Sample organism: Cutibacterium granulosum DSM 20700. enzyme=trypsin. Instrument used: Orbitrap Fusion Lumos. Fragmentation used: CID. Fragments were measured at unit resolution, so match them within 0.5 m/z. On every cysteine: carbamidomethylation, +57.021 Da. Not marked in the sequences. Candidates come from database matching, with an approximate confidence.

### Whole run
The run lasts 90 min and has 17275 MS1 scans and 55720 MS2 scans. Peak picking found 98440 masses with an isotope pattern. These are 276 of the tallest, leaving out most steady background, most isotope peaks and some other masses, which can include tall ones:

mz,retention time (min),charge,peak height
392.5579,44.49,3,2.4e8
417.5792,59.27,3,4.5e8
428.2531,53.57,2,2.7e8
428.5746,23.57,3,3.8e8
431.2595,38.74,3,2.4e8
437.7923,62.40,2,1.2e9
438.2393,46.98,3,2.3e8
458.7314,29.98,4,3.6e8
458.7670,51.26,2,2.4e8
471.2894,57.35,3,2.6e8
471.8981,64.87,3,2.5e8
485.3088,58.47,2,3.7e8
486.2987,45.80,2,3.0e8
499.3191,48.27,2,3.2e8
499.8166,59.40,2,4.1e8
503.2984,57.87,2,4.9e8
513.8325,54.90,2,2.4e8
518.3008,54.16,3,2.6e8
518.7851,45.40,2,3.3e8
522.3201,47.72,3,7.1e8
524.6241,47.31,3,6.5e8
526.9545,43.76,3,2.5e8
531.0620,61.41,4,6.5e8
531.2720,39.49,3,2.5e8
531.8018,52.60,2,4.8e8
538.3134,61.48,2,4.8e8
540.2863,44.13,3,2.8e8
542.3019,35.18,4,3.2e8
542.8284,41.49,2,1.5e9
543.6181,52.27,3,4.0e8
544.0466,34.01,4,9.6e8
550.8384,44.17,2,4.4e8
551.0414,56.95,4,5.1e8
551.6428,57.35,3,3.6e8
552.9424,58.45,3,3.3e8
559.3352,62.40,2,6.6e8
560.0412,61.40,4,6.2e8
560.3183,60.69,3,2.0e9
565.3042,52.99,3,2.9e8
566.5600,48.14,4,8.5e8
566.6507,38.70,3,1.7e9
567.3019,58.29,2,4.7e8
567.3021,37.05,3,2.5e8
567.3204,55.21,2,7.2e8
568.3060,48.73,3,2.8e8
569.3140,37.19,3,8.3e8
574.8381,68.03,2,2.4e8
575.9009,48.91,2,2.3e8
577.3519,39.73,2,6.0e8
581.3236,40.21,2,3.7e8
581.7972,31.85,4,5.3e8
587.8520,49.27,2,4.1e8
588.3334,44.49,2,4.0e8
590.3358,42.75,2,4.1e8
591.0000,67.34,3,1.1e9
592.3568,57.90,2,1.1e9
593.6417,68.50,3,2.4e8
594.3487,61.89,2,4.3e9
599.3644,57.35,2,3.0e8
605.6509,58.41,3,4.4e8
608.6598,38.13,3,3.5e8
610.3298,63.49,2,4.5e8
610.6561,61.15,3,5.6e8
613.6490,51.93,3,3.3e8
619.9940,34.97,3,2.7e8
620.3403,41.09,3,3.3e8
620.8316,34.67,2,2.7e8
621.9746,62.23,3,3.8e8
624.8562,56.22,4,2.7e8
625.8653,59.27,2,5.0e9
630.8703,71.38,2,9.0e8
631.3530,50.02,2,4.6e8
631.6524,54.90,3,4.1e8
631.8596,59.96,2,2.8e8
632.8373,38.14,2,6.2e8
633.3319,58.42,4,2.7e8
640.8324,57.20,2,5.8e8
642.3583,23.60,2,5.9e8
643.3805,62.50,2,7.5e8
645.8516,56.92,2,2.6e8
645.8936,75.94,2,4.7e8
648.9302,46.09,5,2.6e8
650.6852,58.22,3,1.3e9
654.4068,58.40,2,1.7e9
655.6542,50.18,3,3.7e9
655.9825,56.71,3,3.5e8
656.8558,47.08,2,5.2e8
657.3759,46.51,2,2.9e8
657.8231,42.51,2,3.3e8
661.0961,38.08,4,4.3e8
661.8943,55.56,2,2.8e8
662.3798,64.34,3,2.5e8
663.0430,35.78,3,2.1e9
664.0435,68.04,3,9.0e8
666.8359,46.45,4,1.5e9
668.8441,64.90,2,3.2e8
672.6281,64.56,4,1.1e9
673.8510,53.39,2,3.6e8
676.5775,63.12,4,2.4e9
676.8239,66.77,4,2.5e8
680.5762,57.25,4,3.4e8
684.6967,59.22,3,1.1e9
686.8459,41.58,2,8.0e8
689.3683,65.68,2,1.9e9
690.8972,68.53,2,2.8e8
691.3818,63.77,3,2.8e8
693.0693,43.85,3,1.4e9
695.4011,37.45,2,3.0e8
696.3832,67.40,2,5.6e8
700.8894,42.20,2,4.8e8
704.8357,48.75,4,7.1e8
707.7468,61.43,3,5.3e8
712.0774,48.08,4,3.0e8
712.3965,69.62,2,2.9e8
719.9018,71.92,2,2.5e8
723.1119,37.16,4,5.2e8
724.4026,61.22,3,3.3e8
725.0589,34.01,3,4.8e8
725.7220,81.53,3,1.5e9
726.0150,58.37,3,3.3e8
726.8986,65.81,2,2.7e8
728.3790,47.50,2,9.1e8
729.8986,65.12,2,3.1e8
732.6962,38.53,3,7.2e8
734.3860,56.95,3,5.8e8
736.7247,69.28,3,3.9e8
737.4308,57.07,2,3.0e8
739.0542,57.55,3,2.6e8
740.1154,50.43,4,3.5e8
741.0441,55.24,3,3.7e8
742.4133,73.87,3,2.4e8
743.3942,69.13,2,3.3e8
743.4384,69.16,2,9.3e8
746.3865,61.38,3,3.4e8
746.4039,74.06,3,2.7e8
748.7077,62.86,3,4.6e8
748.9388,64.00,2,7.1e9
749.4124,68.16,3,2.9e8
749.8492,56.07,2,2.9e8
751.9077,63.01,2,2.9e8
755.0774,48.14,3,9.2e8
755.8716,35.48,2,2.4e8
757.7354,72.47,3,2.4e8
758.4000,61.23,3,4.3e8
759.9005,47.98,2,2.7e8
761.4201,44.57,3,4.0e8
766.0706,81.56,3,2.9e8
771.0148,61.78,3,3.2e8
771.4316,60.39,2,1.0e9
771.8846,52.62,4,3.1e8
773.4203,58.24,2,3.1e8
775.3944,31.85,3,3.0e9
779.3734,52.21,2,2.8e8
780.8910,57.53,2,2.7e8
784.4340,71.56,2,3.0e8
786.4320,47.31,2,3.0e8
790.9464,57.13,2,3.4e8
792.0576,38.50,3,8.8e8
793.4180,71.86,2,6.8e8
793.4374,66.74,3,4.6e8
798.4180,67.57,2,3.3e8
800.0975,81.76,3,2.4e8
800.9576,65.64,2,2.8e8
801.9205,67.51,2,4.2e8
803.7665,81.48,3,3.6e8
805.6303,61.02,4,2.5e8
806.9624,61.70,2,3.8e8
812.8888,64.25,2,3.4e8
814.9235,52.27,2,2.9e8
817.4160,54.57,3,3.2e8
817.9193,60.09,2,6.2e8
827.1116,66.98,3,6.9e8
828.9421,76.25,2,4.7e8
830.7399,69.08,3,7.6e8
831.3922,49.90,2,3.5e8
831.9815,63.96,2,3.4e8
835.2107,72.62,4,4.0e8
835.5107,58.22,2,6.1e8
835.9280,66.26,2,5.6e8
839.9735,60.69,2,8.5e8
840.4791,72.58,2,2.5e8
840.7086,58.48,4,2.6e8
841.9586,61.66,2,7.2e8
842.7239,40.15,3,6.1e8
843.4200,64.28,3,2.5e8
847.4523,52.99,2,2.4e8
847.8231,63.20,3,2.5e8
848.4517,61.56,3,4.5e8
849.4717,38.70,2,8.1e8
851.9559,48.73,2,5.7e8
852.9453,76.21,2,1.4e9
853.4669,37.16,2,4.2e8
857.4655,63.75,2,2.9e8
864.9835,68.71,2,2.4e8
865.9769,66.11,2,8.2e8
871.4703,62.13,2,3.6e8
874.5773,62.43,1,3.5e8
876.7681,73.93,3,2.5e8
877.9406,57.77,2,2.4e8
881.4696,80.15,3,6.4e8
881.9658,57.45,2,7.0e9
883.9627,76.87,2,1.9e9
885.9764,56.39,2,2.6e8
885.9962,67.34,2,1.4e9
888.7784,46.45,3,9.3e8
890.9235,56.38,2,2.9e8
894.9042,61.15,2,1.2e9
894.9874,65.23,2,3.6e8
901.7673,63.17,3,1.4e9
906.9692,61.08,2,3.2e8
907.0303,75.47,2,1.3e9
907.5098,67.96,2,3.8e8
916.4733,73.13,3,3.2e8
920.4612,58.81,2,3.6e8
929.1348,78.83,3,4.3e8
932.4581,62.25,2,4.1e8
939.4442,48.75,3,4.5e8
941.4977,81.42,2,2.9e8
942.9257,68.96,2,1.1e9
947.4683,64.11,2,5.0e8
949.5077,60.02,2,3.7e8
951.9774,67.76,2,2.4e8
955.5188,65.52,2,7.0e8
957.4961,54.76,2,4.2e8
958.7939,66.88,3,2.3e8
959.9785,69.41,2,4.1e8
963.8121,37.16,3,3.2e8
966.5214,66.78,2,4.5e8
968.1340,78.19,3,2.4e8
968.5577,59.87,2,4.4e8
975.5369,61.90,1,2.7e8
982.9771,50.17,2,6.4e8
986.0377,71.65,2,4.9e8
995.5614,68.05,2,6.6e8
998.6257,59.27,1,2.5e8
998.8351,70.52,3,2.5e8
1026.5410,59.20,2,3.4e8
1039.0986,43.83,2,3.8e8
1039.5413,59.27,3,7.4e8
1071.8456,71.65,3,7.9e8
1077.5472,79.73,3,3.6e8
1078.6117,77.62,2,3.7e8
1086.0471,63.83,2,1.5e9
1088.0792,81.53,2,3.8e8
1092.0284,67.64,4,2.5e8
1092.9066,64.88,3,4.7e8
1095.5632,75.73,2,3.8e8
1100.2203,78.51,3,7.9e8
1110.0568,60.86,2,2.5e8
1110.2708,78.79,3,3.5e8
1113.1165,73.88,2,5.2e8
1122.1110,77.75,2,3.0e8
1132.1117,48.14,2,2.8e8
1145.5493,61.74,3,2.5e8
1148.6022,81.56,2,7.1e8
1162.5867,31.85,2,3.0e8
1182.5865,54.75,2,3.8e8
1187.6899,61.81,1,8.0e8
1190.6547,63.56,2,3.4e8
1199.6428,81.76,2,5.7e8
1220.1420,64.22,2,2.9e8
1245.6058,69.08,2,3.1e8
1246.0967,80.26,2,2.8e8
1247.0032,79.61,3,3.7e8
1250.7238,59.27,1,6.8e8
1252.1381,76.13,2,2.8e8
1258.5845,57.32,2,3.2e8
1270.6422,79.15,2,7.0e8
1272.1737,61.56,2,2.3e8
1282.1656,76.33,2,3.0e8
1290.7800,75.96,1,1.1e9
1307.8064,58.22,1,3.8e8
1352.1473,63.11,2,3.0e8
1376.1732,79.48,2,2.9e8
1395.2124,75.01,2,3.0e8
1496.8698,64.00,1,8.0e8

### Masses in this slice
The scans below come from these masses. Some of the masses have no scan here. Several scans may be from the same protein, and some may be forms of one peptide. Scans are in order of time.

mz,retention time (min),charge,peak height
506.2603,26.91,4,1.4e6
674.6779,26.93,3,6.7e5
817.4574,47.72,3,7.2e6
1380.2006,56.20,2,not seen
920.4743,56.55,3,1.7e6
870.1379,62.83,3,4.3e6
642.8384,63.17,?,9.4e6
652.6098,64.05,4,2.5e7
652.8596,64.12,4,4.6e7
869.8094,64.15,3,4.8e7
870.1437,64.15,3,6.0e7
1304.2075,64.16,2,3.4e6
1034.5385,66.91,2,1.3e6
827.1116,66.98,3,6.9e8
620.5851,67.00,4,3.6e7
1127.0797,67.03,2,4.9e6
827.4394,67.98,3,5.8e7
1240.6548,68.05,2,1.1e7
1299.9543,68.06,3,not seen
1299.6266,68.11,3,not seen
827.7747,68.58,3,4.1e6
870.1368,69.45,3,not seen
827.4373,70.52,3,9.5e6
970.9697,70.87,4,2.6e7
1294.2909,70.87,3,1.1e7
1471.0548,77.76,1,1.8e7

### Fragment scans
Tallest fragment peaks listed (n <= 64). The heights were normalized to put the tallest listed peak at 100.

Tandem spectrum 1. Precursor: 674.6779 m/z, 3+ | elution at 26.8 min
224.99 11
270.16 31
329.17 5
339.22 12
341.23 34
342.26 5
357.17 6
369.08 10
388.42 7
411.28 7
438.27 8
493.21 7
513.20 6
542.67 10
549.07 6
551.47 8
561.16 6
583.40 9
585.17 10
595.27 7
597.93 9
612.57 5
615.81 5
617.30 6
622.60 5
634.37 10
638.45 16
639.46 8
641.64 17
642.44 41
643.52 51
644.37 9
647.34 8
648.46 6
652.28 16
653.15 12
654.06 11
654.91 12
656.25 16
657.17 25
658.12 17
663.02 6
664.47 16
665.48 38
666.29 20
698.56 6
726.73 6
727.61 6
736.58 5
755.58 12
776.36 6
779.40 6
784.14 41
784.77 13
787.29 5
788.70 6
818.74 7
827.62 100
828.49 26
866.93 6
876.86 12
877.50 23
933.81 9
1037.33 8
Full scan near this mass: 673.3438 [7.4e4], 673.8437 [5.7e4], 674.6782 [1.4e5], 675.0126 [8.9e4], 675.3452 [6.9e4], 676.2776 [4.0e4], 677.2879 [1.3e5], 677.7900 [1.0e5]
Explained peaks: 827.62 -> y_17²⁺, 784.14 -> y_16²⁺, 341.23 -> a_4, 270.16 -> b_3, 638.45 -> y_6, 876.86 -> y_18²⁺, 755.58 -> y_15²⁺, 654.91 -> y_12²⁺, 585.17 -> y_18³⁺, 369.08 -> b_4, 597.93 -> b_19³⁺, 933.81 -> y_19²⁺, 551.47 -> y_5, 1037.33 -> b_12, 438.27 -> b_5-H2O, 639.46 -> y_6 M+1, 388.42 -> y_7²⁺, 698.56 -> y_13²⁺, 513.20 -> b_6, 736.58 -> b_16²⁺
Candidate: VGLVSGGGSGHEPLHSGYVGR
Reliability: almost certain
Could also be: none

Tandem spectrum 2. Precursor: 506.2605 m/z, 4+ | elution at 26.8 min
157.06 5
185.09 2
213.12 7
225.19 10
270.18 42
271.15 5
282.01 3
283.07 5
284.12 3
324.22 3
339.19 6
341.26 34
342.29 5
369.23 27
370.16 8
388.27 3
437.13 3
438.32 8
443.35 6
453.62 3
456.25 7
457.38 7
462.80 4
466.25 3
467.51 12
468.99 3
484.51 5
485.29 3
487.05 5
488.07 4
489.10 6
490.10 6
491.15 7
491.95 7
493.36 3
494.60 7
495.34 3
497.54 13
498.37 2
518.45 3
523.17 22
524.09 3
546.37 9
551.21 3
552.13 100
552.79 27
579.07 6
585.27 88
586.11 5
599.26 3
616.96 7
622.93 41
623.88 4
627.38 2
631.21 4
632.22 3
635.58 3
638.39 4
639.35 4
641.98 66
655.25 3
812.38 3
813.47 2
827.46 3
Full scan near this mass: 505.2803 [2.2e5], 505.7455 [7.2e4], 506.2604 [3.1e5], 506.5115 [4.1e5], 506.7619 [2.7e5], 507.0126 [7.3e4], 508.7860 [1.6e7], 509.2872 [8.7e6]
Same neutral mass as scan 1, in a different charge state and at about the same time. Shared peaks include scan 1's b_3, b_4, y_5, y_6 and y_18³⁺.
Explained peaks: 552.13 -> y_17³⁺, 585.27 -> y_18³⁺, 641.98 -> y_20³⁺, 270.18 -> b_3, 622.93 -> y_19³⁺, 341.26 -> a_4, 369.23 -> b_4, 523.17 -> y_16³⁺, 546.37 -> y_17-NH3³⁺ or y_17-H2O³⁺, 370.16 -> b_4 M+1, 456.25 -> b_5, 638.39 -> y_6, 551.21 -> y_5, 627.38 -> b_8
Candidate: VGLVSGGGSGHEPLHSGYVGR
Reliability: almost certain
Could also be: none

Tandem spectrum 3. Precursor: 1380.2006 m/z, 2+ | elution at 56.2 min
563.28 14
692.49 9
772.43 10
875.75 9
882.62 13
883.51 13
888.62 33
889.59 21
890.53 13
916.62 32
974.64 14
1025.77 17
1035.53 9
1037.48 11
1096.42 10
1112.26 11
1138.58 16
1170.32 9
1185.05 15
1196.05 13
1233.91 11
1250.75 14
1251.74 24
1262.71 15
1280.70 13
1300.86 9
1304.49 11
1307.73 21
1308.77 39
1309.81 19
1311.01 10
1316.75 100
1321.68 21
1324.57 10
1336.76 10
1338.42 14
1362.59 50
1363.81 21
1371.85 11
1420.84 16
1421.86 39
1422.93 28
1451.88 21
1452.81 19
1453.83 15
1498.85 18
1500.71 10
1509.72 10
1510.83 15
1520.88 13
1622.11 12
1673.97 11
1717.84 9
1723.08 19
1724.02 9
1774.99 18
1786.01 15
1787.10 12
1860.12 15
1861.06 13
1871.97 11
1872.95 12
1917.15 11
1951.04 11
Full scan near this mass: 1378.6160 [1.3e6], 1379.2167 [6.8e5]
Explained peaks: 888.62 -> y_7, 1451.88 -> b_12, 1307.73 -> y_12, 1321.68 -> b_11-NH3, 889.59 -> y_7 M+1, 1452.81 -> b_12 M+1, 1025.77 -> y_8, 1420.84 -> y_13, 1138.58 -> b_9, 563.28 -> y_4, 1250.75 -> y_11, 883.51 -> b_7-NH3, 1951.04 -> b_18-NH3, 1037.48 -> b_8, 692.49 -> y_5
Candidate: YNMYQSLHTTVLGPGAHPVEFQIR as its M+1 isotope
Reliability: highly likely
Could also be: none

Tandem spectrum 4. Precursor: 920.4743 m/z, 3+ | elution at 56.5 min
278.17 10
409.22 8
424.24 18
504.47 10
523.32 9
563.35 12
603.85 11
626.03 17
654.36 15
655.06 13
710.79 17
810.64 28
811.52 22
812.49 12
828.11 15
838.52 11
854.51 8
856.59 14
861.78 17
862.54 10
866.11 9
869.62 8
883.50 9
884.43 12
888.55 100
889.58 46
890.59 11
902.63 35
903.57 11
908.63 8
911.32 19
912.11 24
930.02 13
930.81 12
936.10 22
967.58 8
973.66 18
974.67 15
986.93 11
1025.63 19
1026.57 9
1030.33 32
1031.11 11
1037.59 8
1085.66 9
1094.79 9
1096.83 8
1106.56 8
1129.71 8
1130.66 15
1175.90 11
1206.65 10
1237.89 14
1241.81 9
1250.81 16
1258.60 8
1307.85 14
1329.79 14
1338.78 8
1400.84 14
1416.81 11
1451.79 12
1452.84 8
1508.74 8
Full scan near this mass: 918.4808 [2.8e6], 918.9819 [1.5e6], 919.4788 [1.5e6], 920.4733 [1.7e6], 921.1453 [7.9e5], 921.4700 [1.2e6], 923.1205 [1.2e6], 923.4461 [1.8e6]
Explained peaks: 888.55 -> y_7, 889.58 -> y_7 M+1, 1030.33 -> y_19²⁺, 936.10 -> b_17²⁺, 1025.63 -> y_8, 626.03 -> y_11²⁺, 861.78 -> y_16²⁺, 1250.81 -> y_11, 654.36 -> y_12²⁺, 828.11 -> y_22³⁺, 1307.85 -> y_12, 930.02 -> y_17²⁺, 1451.79 -> b_12, 563.35 -> y_4, 1175.90 -> y_21²⁺, 986.93 -> y_18²⁺, 278.17 -> b_2, 1026.57 -> y_8 M+1, 883.50 -> b_7-NH3, 866.11 -> y_23³⁺, 409.22 -> b_3, 1452.84 -> b_12 M+1, 1037.59 -> b_8, 1338.78 -> b_11, 1096.83 -> y_9, 1508.74 -> b_13
Candidate: YNMYQSLHTTVLGPGAHPVEFQIR as its M+1 isotope
Reliability: highly likely
Could also be: none

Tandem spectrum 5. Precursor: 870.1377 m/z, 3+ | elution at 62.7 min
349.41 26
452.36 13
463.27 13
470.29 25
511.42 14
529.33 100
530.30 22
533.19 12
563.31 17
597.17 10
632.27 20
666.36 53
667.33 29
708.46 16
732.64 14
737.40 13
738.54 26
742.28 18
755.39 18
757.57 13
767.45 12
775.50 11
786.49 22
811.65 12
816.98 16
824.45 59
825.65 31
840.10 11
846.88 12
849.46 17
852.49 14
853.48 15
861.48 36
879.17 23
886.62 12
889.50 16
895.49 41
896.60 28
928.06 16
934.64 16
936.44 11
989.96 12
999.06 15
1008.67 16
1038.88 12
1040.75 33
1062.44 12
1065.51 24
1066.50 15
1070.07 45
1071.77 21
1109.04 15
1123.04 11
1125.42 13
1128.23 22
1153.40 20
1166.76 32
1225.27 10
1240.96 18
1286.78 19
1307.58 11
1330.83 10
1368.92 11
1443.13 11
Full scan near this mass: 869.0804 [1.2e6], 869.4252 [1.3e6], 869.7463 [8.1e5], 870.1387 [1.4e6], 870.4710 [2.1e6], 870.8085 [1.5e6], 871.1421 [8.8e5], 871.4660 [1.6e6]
Explained peaks: 529.33 -> y_5, 824.45 -> y_8, 666.36 -> y_6, 1070.07 -> y_22²⁺, 895.49 -> y_9, 1040.75 -> b_21²⁺, 1166.76 -> y_12, 667.33 -> y_6 M+1, 896.60 -> y_9 M+1, 470.29 -> b_4, 1065.51 -> y_11, 530.30 -> y_5 M+1, 1240.96 -> y_25²⁺, 1008.67 -> y_10, 934.64 -> y_19²⁺, 1066.50 -> y_11 M+1, 999.06 -> y_20²⁺, 737.40 -> y_7, 452.36 -> b_4-H2O, 936.44 -> b_19²⁺
Candidate: KLIN(deam)AAESIVSDSLTGLASAHPGSIR
Reliability: highly likely
Could also be: none

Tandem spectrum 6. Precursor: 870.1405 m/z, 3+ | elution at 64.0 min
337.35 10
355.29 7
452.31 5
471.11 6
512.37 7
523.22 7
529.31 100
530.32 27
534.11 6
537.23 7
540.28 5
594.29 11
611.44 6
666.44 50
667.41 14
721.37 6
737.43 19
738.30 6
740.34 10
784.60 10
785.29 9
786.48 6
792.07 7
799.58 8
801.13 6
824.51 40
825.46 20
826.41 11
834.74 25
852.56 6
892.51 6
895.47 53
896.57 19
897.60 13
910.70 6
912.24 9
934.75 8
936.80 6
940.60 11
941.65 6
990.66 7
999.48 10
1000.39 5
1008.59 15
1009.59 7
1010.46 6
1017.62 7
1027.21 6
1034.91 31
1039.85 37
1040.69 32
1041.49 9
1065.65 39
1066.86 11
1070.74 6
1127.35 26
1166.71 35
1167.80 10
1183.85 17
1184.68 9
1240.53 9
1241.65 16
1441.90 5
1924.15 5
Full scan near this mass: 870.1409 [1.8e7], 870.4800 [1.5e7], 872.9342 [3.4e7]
Explained peaks: 529.31 -> y_5, 895.47 -> y_9, 666.44 -> y_6, 824.51 -> y_8, 1065.65 -> y_11, 1039.85 -> b_21²⁺ or b_10, 1166.71 -> y_12, 1034.91 -> y_21²⁺, 530.32 -> y_5 M+1, 1127.35 -> y_23²⁺, 834.74 -> y_17²⁺, 825.46 -> y_8 M+1, 896.57 -> y_9 M+1, 737.43 -> y_7, 1183.85 -> y_24²⁺, 1241.65 -> b_12, 1008.59 -> y_10, 667.41 -> y_6 M+1, 940.60 -> b_9, 594.29 -> y_18³⁺ or b_6-NH3, 337.35 -> b_3-H2O, 999.48 -> y_20²⁺, 1167.80 -> y_12 M+1, 740.34 -> b_7, 785.29 -> y_16²⁺, 1240.53 -> y_25²⁺, 934.75 -> y_19²⁺, 799.58 -> a_8, 1009.59 -> y_10 M+1, 355.29 -> b_3, 611.44 -> b_6, 941.65 -> b_9 M+1, 892.51 -> b_18²⁺, 471.11 -> b_9²⁺, 738.30 -> y_7 M+1, 721.37 -> b_14²⁺, 1441.90 -> b_14, 540.28 -> b_5, 452.31 -> b_4-NH3, 1924.15 -> b_20-H2O
Candidate: KLINAAESIVSDSLTGLASAHPGSIR as its M+1 isotope
Reliability: less likely
Could also be: none

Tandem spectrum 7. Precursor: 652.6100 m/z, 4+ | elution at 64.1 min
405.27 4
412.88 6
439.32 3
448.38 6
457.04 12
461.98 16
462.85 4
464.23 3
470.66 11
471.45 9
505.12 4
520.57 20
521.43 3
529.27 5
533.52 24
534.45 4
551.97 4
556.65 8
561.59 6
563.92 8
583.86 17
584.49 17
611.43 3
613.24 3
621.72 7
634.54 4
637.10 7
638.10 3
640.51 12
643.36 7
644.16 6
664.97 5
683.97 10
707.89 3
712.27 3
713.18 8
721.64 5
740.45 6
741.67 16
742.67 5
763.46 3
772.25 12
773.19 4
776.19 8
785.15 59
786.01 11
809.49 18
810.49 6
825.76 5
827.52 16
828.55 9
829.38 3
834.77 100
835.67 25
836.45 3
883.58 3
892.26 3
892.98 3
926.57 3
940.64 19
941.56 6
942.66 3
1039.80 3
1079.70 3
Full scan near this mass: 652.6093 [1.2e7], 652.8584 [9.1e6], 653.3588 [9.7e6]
Explained peaks: 834.77 -> y_17²⁺, 785.15 -> y_16²⁺, 533.52 -> y_11²⁺, 520.57 -> b_10²⁺, 940.64 -> b_9, 809.49 -> b_8-H2O, 583.86 -> y_12²⁺, 741.67 -> y_15²⁺, 827.52 -> b_8, 772.25 -> b_15²⁺, 640.51 -> y_13²⁺, 470.66 -> b_9²⁺, 683.97 -> y_14²⁺, 828.55 -> b_8 M+1, 563.92 -> b_11²⁺, 941.56 -> b_9 M+1, 740.45 -> b_7, 529.27 -> y_5, 664.97 -> b_13²⁺, 611.43 -> b_6
Candidate: KLINAAESIVSDSLTGLASAHPGSIR
Reliability: almost certain
Could also be: none

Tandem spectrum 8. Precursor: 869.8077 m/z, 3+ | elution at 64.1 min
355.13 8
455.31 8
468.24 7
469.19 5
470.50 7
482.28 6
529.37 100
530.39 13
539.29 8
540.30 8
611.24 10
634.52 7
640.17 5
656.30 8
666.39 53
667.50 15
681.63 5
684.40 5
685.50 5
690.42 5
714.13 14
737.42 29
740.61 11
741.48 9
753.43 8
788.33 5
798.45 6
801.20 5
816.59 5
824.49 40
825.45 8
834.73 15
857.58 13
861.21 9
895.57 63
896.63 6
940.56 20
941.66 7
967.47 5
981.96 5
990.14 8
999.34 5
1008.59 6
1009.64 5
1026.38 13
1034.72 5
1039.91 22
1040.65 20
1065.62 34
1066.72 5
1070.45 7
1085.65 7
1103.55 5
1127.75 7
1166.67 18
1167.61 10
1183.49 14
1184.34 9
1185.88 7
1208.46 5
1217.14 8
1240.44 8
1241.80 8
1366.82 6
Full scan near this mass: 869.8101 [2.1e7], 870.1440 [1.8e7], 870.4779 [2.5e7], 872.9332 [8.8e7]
Same neutral mass as scan 7, in a different charge state and at about the same time. Shared peaks include scan 7's b_7, b_9, y_5 and y_17²⁺.
Explained peaks: 529.37 -> y_5, 895.57 -> y_9, 666.39 -> y_6, 824.49 -> y_8, 1065.62 -> y_11, 737.42 -> y_7, 1039.91 -> b_21²⁺, 940.56 -> b_9, 1166.67 -> y_12, 834.73 -> y_17²⁺, 667.50 -> y_6 M+1, 714.13 -> y_22³⁺, 1183.49 -> y_24²⁺, 530.39 -> y_5 M+1, 740.61 -> b_7, 1167.61 -> y_12 M+1, 656.30 -> b_13-H2O²⁺ or b_13-NH3²⁺, 1217.14 -> b_25²⁺, 1240.44 -> y_25²⁺, 1241.80 -> b_12, 540.30 -> b_5, 941.66 -> b_9 M+1, 1366.82 -> y_14, 1008.59 -> y_10, 896.63 -> y_9 M+1, 1066.72 -> y_11 M+1, 1034.72 -> y_21²⁺
Candidate: KLINAAESIVSDSLTGLASAHPGSIR
Reliability: almost certain
Could also be: none

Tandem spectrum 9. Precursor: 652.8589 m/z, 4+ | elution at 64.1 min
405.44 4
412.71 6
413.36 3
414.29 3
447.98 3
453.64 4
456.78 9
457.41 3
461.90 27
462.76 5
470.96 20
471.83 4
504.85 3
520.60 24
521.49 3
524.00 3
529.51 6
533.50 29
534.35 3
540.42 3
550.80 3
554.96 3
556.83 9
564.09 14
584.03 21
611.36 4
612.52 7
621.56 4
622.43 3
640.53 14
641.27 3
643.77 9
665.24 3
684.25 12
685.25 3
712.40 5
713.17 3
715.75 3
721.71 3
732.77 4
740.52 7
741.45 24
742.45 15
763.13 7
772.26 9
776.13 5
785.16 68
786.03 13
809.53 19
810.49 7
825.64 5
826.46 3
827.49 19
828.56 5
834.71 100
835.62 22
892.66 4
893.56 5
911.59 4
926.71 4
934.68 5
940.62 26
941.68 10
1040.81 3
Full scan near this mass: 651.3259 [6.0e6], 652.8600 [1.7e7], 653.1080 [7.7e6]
Explained peaks: 834.71 -> y_17²⁺, 785.16 -> y_16²⁺, 533.50 -> y_11²⁺, 940.62 -> b_9, 520.60 -> b_10²⁺, 741.45 -> y_15²⁺, 584.03 -> y_12²⁺, 470.96 -> b_9²⁺, 809.53 -> b_8-H2O, 827.49 -> b_8, 640.53 -> y_13²⁺, 564.09 -> b_11²⁺, 684.25 -> y_14²⁺ or y_21-H2O³⁺, 941.68 -> b_9 M+1, 556.83 -> y_17³⁺, 772.26 -> b_15²⁺, 740.52 -> b_7, 529.51 -> y_5, 828.56 -> b_8 M+1, 934.68 -> y_19²⁺, 611.36 -> b_6, 540.42 -> b_5
Candidate: KLINAAESIVSDSLTGLASAHPGSIR as its M+1 isotope
Reliability: almost certain
Could also be: none

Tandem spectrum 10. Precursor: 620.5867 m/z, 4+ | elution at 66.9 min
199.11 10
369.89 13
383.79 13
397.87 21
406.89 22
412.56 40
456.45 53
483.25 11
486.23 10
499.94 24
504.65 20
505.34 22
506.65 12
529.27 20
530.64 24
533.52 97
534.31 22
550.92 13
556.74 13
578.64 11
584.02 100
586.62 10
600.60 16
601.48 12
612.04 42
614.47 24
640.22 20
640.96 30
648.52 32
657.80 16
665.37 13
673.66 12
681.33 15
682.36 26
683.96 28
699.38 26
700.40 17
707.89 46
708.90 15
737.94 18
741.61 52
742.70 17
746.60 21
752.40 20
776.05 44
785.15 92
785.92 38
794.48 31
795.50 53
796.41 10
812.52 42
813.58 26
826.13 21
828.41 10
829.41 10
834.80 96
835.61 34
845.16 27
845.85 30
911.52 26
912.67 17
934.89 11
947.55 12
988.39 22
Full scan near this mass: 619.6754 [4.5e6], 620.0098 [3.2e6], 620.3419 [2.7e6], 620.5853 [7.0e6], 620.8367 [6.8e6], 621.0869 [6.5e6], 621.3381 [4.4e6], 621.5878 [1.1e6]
Against scan 8, this peptide measures about 128.08 Da lighter. The peaks in common include that scan's y_5 and y_17²⁺. Shifted by that mass: scan 8's b_9 to 812.52 (b_8 here).
Explained peaks: 584.02 -> y_12²⁺, 533.52 -> y_11²⁺, 834.80 -> y_17²⁺, 785.15 -> y_16²⁺, 456.45 -> y_14³⁺ or b_9²⁺, 741.61 -> y_15²⁺, 707.89 -> b_14²⁺, 812.52 -> b_8, 648.52 -> b_13-H2O²⁺, 794.48 -> b_8-H2O, 683.96 -> y_14²⁺, 911.52 -> b_9, 813.58 -> b_8 M+1, 699.38 -> b_7, 682.36 -> b_7-NH3, 529.27 -> y_5, 640.22 -> y_13²⁺, 912.67 -> b_9 M+1, 681.33 -> b_7-H2O, 483.25 -> b_5, 934.89 -> y_19²⁺, 199.11 -> a_2, 828.41 -> b_17²⁺
Candidate: LINAAESIVSDSLTGLASAHPGSIR
Reliability: almost certain
Could also be: none

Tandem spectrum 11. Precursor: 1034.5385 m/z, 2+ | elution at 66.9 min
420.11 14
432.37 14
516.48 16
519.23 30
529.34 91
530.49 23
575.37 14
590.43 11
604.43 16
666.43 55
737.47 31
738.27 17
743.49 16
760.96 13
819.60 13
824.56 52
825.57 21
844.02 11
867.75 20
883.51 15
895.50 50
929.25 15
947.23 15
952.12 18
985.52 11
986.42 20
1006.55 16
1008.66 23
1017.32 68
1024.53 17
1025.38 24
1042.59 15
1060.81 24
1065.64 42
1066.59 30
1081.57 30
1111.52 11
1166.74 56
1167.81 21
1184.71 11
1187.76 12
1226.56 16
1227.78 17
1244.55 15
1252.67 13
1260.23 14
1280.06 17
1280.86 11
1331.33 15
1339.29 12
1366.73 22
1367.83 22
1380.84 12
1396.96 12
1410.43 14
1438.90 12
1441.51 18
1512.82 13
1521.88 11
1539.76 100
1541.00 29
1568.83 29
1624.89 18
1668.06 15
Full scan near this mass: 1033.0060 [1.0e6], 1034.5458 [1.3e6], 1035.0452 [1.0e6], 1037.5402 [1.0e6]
Relative to scan 8, this peptide measures about 539.34 Da lighter. Shared peaks include scan 8's y_6, y_7, y_8, y_9, y_10, y_11, y_12 and y_14.
Explained peaks: 1539.76 -> b_16, 529.34 -> y_5, 1166.74 -> y_12, 666.43 -> y_6, 824.56 -> y_8, 895.50 -> y_9, 1065.64 -> y_11, 737.47 -> y_7, 1066.59 -> y_11 M+1, 1568.83 -> y_16, 530.49 -> y_5 M+1, 1008.66 -> y_10, 1366.73 -> y_14, 1367.83 -> y_14 M+1, 825.57 -> y_8 M+1, 1167.81 -> y_12 M+1, 738.27 -> y_7 M+1, 1244.55 -> b_13, 1042.59 -> b_11-H2O, 1668.06 -> y_17, 432.37 -> y_4, 985.52 -> b_10-H2O, 1521.88 -> b_16-H2O
Candidate: AESIVSDSLTGLASAHPGSIR
Reliability: almost certain
Could also be: none

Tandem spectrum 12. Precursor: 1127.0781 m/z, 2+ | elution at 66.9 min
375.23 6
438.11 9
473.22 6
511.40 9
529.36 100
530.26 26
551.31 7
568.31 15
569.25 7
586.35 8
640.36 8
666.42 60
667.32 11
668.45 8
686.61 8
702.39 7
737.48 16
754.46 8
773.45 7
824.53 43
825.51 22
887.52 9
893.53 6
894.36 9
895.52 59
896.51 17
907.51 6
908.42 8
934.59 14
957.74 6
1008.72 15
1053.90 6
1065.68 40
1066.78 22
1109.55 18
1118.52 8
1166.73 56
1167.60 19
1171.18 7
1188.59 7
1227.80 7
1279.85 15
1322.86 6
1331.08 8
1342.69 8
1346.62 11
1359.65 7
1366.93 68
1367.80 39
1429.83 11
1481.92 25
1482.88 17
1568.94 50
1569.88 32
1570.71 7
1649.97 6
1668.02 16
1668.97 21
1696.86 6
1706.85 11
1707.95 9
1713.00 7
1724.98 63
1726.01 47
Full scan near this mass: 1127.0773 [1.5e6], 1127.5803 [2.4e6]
Compared with scan 11, the neutral mass is about 185.08 Da heavier. Recurring here: scan 11's y_8, y_9, y_10, y_11, y_12, y_14, y_16 and y_17. Moved by the same mass: that scan's b_13 to 1429.83 (b_15 here), b_16 to 1724.98 (b_18 here).
Explained peaks: 529.36 -> y_5, 1366.93 -> y_14, 1724.98 -> b_18, 666.42 -> y_6, 895.52 -> y_9, 1166.73 -> y_12, 1568.94 -> y_16, 1726.01 -> b_18 M+1, 824.53 -> y_8, 1065.68 -> y_11, 1367.80 -> y_14 M+1, 1569.88 -> y_16 M+1, 530.26 -> y_5 M+1, 1481.92 -> y_15, 825.51 -> y_8 M+1, 1066.78 -> y_11 M+1, 1668.97 -> y_17 M+1, 1167.60 -> y_12 M+1, 1482.88 -> y_15 M+1, 896.51 -> y_9 M+1, 1668.02 -> y_17, 737.48 -> y_7, 568.31 -> b_6-H2O, 1279.85 -> y_13, 1008.72 -> y_10, 934.59 -> y_19²⁺, 1429.83 -> b_15, 667.32 -> y_6 M+1, 1706.85 -> b_18-H2O, 511.40 -> y_5-H2O, 887.52 -> b_9, 586.35 -> b_6, 640.36 -> y_13²⁺, 754.46 -> b_8-H2O, 1227.80 -> b_13-H2O, 1188.59 -> b_12, 1696.86 -> a_18, 473.22 -> b_5, 1649.97 -> y_17-H2O, 375.23 -> y_3
Candidate: NAAESIVSDSLTGLASAHPGSIR
Reliability: almost certain
Could also be: none

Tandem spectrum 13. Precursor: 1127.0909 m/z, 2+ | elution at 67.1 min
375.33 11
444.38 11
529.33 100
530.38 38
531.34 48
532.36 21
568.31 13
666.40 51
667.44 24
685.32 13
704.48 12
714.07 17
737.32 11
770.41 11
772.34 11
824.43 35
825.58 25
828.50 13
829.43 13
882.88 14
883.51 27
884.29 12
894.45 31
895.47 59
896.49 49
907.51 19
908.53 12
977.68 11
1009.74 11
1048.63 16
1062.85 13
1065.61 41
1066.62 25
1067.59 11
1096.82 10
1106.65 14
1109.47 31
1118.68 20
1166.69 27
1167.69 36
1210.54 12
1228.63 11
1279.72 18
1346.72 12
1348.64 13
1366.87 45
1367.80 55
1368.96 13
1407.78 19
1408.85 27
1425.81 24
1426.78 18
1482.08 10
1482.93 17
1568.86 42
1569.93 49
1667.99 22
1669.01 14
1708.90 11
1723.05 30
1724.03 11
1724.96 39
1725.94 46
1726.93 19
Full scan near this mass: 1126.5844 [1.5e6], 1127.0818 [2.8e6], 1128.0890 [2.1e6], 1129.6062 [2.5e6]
Same precursor as scan 12 and at about the same time. Shared peaks include scan 12's y_8, y_9, y_11, y_12, y_13, y_14, y_16 and y_17.
Explained peaks: 529.33 -> y_5, 895.47 -> y_9, 666.40 -> y_6, 1725.94 -> b_18 M+1, 1366.87 -> y_14, 1568.86 -> y_16, 1065.61 -> y_11, 1724.96 -> b_18, 530.38 -> y_5 M+1, 824.43 -> y_8, 1166.69 -> y_12, 1066.62 -> y_11 M+1, 1667.99 -> y_17, 1279.72 -> y_13, 1048.63 -> y_11-NH3, 1669.01 -> y_17 M+1, 685.32 -> b_7, 568.31 -> b_6-H2O, 737.32 -> y_7, 772.34 -> b_8, 375.33 -> y_3, 1228.63 -> b_13-NH3
Candidate: NAAESIVSDSLTGLASAHPGSIR
Reliability: highly likely
Could also be: none

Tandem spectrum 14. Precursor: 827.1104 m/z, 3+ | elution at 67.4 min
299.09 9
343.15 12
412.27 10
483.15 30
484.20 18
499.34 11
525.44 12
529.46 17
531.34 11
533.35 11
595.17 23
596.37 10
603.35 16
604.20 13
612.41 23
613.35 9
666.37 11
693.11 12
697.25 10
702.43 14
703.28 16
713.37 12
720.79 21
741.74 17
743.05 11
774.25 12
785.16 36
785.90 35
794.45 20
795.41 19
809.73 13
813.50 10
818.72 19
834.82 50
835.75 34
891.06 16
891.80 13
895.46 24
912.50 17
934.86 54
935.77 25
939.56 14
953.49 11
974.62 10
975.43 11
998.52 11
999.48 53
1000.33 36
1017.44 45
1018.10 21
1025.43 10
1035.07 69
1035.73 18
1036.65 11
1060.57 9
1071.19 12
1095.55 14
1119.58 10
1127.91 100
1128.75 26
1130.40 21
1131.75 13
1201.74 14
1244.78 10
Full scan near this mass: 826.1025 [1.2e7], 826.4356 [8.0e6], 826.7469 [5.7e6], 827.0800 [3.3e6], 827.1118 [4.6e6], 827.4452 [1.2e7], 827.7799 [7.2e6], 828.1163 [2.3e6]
The same neutral mass as scan 10, in a different charge state. Shared peaks include scan 10's b_5, y_5, y_11²⁺, y_15²⁺, y_16²⁺, y_17²⁺ and y_19²⁺.
Explained peaks: 934.86 -> y_19²⁺, 999.48 -> y_20²⁺, 834.82 -> y_17²⁺, 785.16 -> y_16²⁺, 483.15 -> b_5, 895.46 -> y_9, 612.41 -> b_6, 794.45 -> b_8-H2O, 741.74 -> y_15²⁺, 529.46 -> y_5, 891.06 -> y_18²⁺, 1095.55 -> b_11-H2O, 666.37 -> y_6, 998.52 -> b_10, 533.35 -> y_11²⁺, 412.27 -> b_4, 613.35 -> b_6 M+1
Candidate: LINAAESIVSDSLTGLASAHPGSIR
Reliability: highly likely
Could also be: none

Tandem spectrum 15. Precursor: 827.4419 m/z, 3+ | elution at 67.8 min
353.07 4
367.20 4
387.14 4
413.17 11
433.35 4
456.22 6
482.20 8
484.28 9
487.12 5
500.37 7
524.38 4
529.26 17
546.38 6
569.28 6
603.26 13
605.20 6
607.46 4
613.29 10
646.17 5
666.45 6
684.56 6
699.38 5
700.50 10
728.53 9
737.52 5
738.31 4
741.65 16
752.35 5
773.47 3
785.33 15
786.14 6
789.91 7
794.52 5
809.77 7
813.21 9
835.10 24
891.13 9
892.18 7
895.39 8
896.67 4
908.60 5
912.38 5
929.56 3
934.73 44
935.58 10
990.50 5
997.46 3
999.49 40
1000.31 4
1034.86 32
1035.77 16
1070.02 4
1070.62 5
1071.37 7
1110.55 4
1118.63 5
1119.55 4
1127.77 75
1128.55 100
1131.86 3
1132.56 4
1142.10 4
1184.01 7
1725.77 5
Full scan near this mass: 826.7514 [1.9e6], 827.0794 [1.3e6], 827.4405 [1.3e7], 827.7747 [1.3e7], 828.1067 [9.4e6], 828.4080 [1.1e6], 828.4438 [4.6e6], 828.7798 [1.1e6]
Explained peaks: -
Candidate: no reliable match

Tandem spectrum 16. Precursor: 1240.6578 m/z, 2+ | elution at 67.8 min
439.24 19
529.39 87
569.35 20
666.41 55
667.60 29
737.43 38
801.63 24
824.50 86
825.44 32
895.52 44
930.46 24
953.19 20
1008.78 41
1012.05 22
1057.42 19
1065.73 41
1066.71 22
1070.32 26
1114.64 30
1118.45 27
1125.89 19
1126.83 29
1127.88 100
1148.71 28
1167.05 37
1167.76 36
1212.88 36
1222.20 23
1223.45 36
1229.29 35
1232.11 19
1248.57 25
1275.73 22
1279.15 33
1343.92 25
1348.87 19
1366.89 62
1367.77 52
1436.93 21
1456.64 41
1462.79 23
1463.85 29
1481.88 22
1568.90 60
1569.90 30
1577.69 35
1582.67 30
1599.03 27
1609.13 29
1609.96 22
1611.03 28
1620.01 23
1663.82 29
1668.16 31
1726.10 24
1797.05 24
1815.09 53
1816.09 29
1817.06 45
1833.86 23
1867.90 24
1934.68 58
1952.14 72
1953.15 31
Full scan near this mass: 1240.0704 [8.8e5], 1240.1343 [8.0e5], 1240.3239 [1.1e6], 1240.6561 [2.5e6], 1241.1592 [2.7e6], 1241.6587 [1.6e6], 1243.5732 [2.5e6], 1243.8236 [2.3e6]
Relative to scan 14, this peptide measures about 0.99 Da heavier. Shared peaks include scan 14's y_5, y_6 and y_9.
Explained peaks: 1127.88 -> y_23²⁺, 529.39 -> y_5, 824.50 -> y_8, 1952.14 -> b_20, 1366.89 -> y_14, 1568.90 -> y_16, 666.41 -> y_6, 1815.09 -> b_19, 1367.77 -> y_14 M+1, 895.52 -> y_9, 1008.78 -> y_10, 1065.73 -> y_11, 737.43 -> y_7, 1167.05 -> y_12, 825.44 -> y_8 M+1, 1668.16 -> y_17, 1953.15 -> b_20 M+1, 1569.90 -> y_16 M+1, 1114.64 -> b_11, 1463.85 -> y_15-H2O, 667.60 -> y_6 M+1, 1816.09 -> b_19 M+1, 1148.71 -> y_12-H2O, 1070.32 -> y_22²⁺, 1867.90 -> y_19, 1726.10 -> b_18-H2O, 1797.05 -> b_19-H2O, 1066.71 -> y_11 M+1, 1481.88 -> y_15, 1232.11 -> precursor-H2O²⁺, 1348.87 -> y_14-H2O
Candidate: LIN(deam)AAESIVSDSLTGLASAHPGSIR
Reliability: highly likely
Could also be: none

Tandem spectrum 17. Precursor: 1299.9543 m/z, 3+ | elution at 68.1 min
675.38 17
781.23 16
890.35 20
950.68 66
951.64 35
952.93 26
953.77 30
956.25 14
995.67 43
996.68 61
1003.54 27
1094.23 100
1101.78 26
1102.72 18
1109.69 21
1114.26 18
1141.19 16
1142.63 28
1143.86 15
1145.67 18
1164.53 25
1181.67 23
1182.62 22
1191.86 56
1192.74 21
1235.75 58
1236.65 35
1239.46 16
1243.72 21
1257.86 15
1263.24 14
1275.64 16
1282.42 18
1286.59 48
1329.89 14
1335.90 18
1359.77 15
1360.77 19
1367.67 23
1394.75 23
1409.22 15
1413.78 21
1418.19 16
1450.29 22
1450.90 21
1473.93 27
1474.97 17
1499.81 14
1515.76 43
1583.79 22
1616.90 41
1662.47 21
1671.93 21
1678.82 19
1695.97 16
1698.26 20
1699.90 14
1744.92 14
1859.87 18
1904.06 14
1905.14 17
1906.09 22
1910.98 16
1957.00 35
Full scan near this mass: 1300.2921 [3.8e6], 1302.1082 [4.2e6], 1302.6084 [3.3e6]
Explained peaks: 1094.23 -> y_22²⁺, 950.68 -> y_10, 1235.75 -> y_13 or y_25²⁺, 1286.59 -> y_26²⁺, 1515.76 -> b_14, 951.64 -> y_10 M+1, 1473.93 -> y_15 or y_29²⁺, 1164.53 -> y_12, 1367.67 -> b_26²⁺, 1662.47 -> y_32²⁺, 1698.26 -> y_33²⁺, 1359.77 -> y_27²⁺
Candidate: GM(ox)LDAACCGEVFTSPVPDQ(deam)VMAATHAVDGGAGVLHIVK
Reliability: about even
Could also be: none

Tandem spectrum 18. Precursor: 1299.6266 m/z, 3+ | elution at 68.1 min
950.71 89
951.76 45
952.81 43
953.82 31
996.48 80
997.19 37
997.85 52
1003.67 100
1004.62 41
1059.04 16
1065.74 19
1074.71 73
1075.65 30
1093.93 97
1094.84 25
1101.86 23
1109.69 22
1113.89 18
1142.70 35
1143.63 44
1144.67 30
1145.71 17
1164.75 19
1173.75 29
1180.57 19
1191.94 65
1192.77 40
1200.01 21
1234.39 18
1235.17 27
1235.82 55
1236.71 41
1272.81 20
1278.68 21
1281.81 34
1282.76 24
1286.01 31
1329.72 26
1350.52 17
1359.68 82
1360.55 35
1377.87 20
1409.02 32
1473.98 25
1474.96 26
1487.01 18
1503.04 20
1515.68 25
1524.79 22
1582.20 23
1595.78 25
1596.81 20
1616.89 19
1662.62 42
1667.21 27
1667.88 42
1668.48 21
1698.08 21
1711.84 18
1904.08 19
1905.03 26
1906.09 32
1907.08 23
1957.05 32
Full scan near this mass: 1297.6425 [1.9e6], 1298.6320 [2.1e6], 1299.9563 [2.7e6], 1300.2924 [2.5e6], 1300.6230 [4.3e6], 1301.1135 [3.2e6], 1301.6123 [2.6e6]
Explained peaks: 1093.93 -> y_22²⁺, 950.71 -> y_10, 1359.68 -> y_27²⁺, 1191.94 -> y_24²⁺, 1235.82 -> y_13, 951.76 -> y_10 M+1, 1236.71 -> y_13 M+1, 1409.02 -> y_28²⁺, 1286.01 -> y_26²⁺, 1235.17 -> y_25²⁺, 1515.68 -> b_14, 1473.98 -> y_15, 1582.20 -> y_31²⁺, 1503.04 -> b_29²⁺, 1065.74 -> y_11, 1164.75 -> y_12, 1180.57 -> b_11, 1711.84 -> b_16, 1350.52 -> y_27-H2O²⁺
Candidate: GM(ox)LDAACCGEVFTSPVPDQVMAATHAVDGGAGVLHIVK
Reliability: highly likely
Could also be: none

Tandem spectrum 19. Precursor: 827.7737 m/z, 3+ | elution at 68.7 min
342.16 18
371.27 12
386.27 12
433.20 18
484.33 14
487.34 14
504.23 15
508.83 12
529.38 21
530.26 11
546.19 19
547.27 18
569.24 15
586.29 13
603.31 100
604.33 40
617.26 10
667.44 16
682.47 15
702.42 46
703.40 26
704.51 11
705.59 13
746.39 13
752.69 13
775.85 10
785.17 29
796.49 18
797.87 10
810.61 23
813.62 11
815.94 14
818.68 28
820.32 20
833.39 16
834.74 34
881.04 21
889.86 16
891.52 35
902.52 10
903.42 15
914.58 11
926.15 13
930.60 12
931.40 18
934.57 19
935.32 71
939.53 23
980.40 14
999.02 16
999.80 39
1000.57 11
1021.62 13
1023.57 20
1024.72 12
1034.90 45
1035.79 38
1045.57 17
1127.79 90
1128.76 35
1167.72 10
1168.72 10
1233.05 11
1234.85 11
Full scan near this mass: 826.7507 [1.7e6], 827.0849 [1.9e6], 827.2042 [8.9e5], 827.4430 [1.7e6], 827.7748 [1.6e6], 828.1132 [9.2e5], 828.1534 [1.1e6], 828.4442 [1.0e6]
Explained peaks: 1127.79 -> y_23²⁺, 1034.90 -> y_21²⁺, 834.74 -> y_17²⁺, 785.17 -> y_16²⁺, 529.38 -> y_5, 934.57 -> y_19²⁺, 342.16 -> b_3, 796.49 -> b_8-NH3, 999.02 -> y_20²⁺, 682.47 -> b_7-H2O, 484.33 -> b_5, 813.62 -> b_8
Candidate: LIN(deam)AAESIVSDSLTGLASAHPGSIR as its M+1 isotope
Reliability: less likely
Could also be: none

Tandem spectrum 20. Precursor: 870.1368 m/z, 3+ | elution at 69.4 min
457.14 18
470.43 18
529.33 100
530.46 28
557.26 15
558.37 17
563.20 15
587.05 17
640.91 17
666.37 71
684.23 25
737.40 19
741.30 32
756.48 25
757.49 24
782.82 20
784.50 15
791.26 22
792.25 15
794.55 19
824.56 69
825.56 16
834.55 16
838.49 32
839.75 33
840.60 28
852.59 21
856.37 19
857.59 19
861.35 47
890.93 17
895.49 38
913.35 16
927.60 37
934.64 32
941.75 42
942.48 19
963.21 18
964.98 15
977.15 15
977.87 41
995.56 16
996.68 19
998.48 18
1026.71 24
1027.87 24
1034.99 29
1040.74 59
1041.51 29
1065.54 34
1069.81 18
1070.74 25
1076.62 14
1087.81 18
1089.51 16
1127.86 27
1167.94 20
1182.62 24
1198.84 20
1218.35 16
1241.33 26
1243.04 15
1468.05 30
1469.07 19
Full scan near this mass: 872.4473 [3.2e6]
The same precursor as scan 5, but 7 min later. Recurring here: scan 5's b_4, y_5, y_6, y_7, y_8, y_9, y_11 and y_19²⁺.
Explained peaks: 529.33 -> y_5, 666.37 -> y_6, 824.56 -> y_8, 1040.74 -> b_21²⁺ or b_10, 941.75 -> b_9, 895.49 -> y_9, 927.60 -> b_19-H2O²⁺, 1065.54 -> y_11, 741.30 -> b_7 or y_15²⁺, 934.64 -> y_19²⁺, 1034.99 -> y_21²⁺, 530.46 -> y_5 M+1, 1127.86 -> y_23²⁺ or b_11, 684.23 -> y_14²⁺ or y_21-H2O³⁺, 737.40 -> y_7, 963.21 -> b_20-H2O²⁺, 470.43 -> b_4, 890.93 -> y_18²⁺, 825.56 -> y_8 M+1, 834.55 -> y_17²⁺, 1089.51 -> b_22²⁺
Candidate: KLIN(deam)AAESIVSDSLTGLASAHPGSIR
Reliability: more likely than not
Could also be: none

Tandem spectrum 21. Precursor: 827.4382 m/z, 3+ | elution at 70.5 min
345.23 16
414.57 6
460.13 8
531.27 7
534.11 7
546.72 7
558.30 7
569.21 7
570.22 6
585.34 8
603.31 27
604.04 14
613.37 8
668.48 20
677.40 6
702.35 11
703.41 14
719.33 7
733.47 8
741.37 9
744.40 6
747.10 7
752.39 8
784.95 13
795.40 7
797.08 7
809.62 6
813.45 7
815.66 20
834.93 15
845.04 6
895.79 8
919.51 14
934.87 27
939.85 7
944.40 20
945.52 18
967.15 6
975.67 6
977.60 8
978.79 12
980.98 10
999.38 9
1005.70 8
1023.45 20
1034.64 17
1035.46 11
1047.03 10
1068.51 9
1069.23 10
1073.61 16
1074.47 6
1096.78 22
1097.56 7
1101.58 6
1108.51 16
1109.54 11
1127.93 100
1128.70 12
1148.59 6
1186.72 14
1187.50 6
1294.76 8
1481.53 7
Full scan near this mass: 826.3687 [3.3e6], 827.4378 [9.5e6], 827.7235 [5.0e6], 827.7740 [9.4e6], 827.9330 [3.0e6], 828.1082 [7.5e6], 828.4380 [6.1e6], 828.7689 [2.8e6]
Relative to scan 10, this peptide measures about 0.98 Da heavier. Recurring here: scan 10's y_15²⁺, y_16²⁺, y_17²⁺ and y_19²⁺.
Explained peaks: 1127.93 -> y_23²⁺, 934.87 -> y_19²⁺, 1034.64 -> y_21²⁺, 834.93 -> y_17²⁺, 784.95 -> y_16²⁺, 741.37 -> y_15²⁺, 999.38 -> y_20²⁺ or b_10, 613.37 -> b_6, 585.34 -> a_6, 813.45 -> b_8, 719.33 -> y_7-H2O, 795.40 -> b_8-H2O, 1148.59 -> y_12-H2O
Candidate: LIN(deam)AAESIVSDSLTGLASAHPGSIR
Reliability: highly likely
Could also be: none

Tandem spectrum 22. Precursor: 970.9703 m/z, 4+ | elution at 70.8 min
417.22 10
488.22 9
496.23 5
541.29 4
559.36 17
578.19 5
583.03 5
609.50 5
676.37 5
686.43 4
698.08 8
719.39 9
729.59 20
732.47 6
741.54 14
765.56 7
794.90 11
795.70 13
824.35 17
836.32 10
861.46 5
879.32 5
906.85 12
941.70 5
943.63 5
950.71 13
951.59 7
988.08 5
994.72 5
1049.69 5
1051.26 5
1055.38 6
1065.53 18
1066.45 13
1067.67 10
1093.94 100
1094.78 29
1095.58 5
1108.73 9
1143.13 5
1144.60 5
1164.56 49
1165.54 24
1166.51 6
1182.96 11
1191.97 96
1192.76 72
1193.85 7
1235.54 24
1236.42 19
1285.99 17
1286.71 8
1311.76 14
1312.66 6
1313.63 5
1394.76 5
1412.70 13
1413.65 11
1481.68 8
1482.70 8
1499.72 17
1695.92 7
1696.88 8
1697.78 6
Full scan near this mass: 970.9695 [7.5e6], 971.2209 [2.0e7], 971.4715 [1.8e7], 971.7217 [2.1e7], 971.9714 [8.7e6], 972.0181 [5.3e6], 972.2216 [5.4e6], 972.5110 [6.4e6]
Compared with scan 18, this peptide measures about 16.01 Da lighter. Recurring here: that scan's y_10, y_22²⁺, y_24²⁺, y_25²⁺ and y_26²⁺. Moved by the same mass: scan 18's b_11 to 1164.56, b_14 to 1499.72, b_16 to 1695.92.
Explained peaks: 1093.94 -> y_22²⁺, 1191.97 -> y_24²⁺, 1164.56 -> b_11, 1165.54 -> b_11 M+1, 1235.54 -> y_25²⁺, 729.59 -> y_22³⁺, 1065.53 -> b_10, 559.36 -> b_6, 1499.72 -> b_14, 1285.99 -> y_26²⁺, 1311.76 -> b_12, 1412.70 -> b_13, 1066.45 -> b_10 M+1, 950.71 -> y_10, 906.85 -> y_27³⁺, 794.90 -> y_24³⁺, 1413.65 -> b_13 M+1, 1182.96 -> y_24-H2O²⁺, 417.22 -> b_4, 719.39 -> b_7, 488.22 -> b_5, 1482.70 -> b_14-NH3, 1696.88 -> b_16 M+1, 1481.68 -> b_14-H2O, 1695.92 -> b_16, 951.59 -> y_10 M+1, 765.56 -> y_7, 1312.66 -> b_12 M+1, 1394.76 -> b_13-H2O, 1143.13 -> y_23²⁺, 861.46 -> b_8-H2O, 609.50 -> y_5, 879.32 -> b_8, 541.29 -> b_6-H2O
Candidate: GMLDAACCGEVFTSPVPDQVMAATHAVDGGAGVLHIVK
Reliability: almost certain
Could also be: none

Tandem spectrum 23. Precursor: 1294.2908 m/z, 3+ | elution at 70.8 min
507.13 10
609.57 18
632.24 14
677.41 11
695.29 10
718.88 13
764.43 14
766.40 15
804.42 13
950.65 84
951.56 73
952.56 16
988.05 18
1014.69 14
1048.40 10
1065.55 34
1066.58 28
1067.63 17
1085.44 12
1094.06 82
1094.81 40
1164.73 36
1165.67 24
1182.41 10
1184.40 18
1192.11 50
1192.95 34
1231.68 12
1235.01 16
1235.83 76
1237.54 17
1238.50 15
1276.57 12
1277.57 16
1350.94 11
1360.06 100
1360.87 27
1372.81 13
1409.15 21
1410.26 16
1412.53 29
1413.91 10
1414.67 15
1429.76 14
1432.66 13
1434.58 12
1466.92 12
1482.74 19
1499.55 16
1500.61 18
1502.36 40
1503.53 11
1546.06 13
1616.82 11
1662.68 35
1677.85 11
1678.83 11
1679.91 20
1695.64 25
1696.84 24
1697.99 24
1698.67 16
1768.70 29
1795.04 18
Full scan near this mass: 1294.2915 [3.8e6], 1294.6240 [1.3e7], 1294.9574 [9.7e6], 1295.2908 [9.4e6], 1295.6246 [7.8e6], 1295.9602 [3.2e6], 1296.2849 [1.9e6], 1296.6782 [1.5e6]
The same neutral mass as scan 22, in a different charge state and at about the same time. Shared peaks include that scan's b_13, b_14, b_16, y_5, y_10, y_22²⁺ and y_24²⁺.
Explained peaks: 950.65 -> y_10, 1094.06 -> y_22²⁺, 1235.83 -> y_13, 1192.11 -> y_24²⁺, 1164.73 -> y_12, 1065.55 -> y_11 or b_10, 1412.53 -> b_13, 1695.64 -> b_16, 1165.67 -> y_12 M+1, 609.57 -> y_5, 1500.61 -> b_14 M+1, 1499.55 -> b_14, 1372.81 -> y_14, 1677.85 -> b_16-H2O, 1678.83 -> b_16-H2O M+1
Candidate: GMLDAACCGEVFTSPVPDQVMAATHAVDGGAGVLHIVK
Reliability: highly likely
Could also be: none

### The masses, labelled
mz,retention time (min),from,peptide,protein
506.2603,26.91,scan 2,VGLVSGGGSGHEPLHSGYVGR,Dihydroxyacetone kinase (A0A9X5LW17)
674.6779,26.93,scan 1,VGLVSGGGSGHEPLHSGYVGR,Dihydroxyacetone kinase (A0A9X5LW17)
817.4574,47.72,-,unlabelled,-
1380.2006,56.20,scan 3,YNMYQSLHTTVLGPGAHPVEFQIR as its M+1 isotope,GTP pyrophosphokinase (U1FEK0)
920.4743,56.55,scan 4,YNMYQSLHTTVLGPGAHPVEFQIR as its M+1 isotope,GTP pyrophosphokinase (U1FEK0)
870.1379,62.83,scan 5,KLIN(deam)AAESIVSDSLTGLASAHPGSIR,Dihydroxyacetone kinase (A0A9X5LW17)
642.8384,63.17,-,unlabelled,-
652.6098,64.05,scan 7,KLINAAESIVSDSLTGLASAHPGSIR,Dihydroxyacetone kinase (A0A9X5LW17)
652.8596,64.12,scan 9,KLINAAESIVSDSLTGLASAHPGSIR as its M+1 isotope,Dihydroxyacetone kinase (A0A9X5LW17)
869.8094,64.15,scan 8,KLINAAESIVSDSLTGLASAHPGSIR,Dihydroxyacetone kinase (A0A9X5LW17)
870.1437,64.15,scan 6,KLINAAESIVSDSLTGLASAHPGSIR as its M+1 isotope (only a guess),"Dihydroxyacetone kinase (A0A9X5LW17), if the peptide is right"
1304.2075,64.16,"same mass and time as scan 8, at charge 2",KLINAAESIVSDSLTGLASAHPGSIR,Dihydroxyacetone kinase (A0A9X5LW17)
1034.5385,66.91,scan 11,AESIVSDSLTGLASAHPGSIR,Dihydroxyacetone kinase (A0A9X5LW17)
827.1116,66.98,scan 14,LINAAESIVSDSLTGLASAHPGSIR,Dihydroxyacetone kinase (A0A9X5LW17)
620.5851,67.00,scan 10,LINAAESIVSDSLTGLASAHPGSIR,Dihydroxyacetone kinase (A0A9X5LW17)
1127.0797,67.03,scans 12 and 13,NAAESIVSDSLTGLASAHPGSIR,Dihydroxyacetone kinase (A0A9X5LW17)
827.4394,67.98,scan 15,unlabelled,-
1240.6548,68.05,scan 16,LIN(deam)AAESIVSDSLTGLASAHPGSIR,Dihydroxyacetone kinase (A0A9X5LW17)
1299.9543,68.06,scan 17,GM(ox)LDAACCGEVFTSPVPDQ(deam)VMAATHAVDGGAGVLHIVK (uncertain),"Dihydroxyacetone kinase (A0A9X5LW17), if the peptide is right"
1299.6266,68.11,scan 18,GM(ox)LDAACCGEVFTSPVPDQVMAATHAVDGGAGVLHIVK,Dihydroxyacetone kinase (A0A9X5LW17)
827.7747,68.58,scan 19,LIN(deam)AAESIVSDSLTGLASAHPGSIR as its M+1 isotope (only a guess),"Dihydroxyacetone kinase (A0A9X5LW17), if the peptide is right"
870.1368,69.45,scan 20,KLIN(deam)AAESIVSDSLTGLASAHPGSIR (uncertain),"Dihydroxyacetone kinase (A0A9X5LW17), if the peptide is right"
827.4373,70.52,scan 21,LIN(deam)AAESIVSDSLTGLASAHPGSIR,Dihydroxyacetone kinase (A0A9X5LW17)
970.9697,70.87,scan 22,GMLDAACCGEVFTSPVPDQVMAATHAVDGGAGVLHIVK,Dihydroxyacetone kinase (A0A9X5LW17)
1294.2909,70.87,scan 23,GMLDAACCGEVFTSPVPDQVMAATHAVDGGAGVLHIVK,Dihydroxyacetone kinase (A0A9X5LW17)
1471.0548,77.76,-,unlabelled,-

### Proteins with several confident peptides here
- Scans 1, 2, 5, 7, 8, 9, 10, 11, 12, 13, 14, 16, 18, 21, 22 and 23: 6 peptides of Dihydroxyacetone kinase (L860_00830, A0A9X5LW17). These scans cover residues 3-28 and 47-105 of its 333 residues. Scans 6, 17, 19 and 20 may belong here too.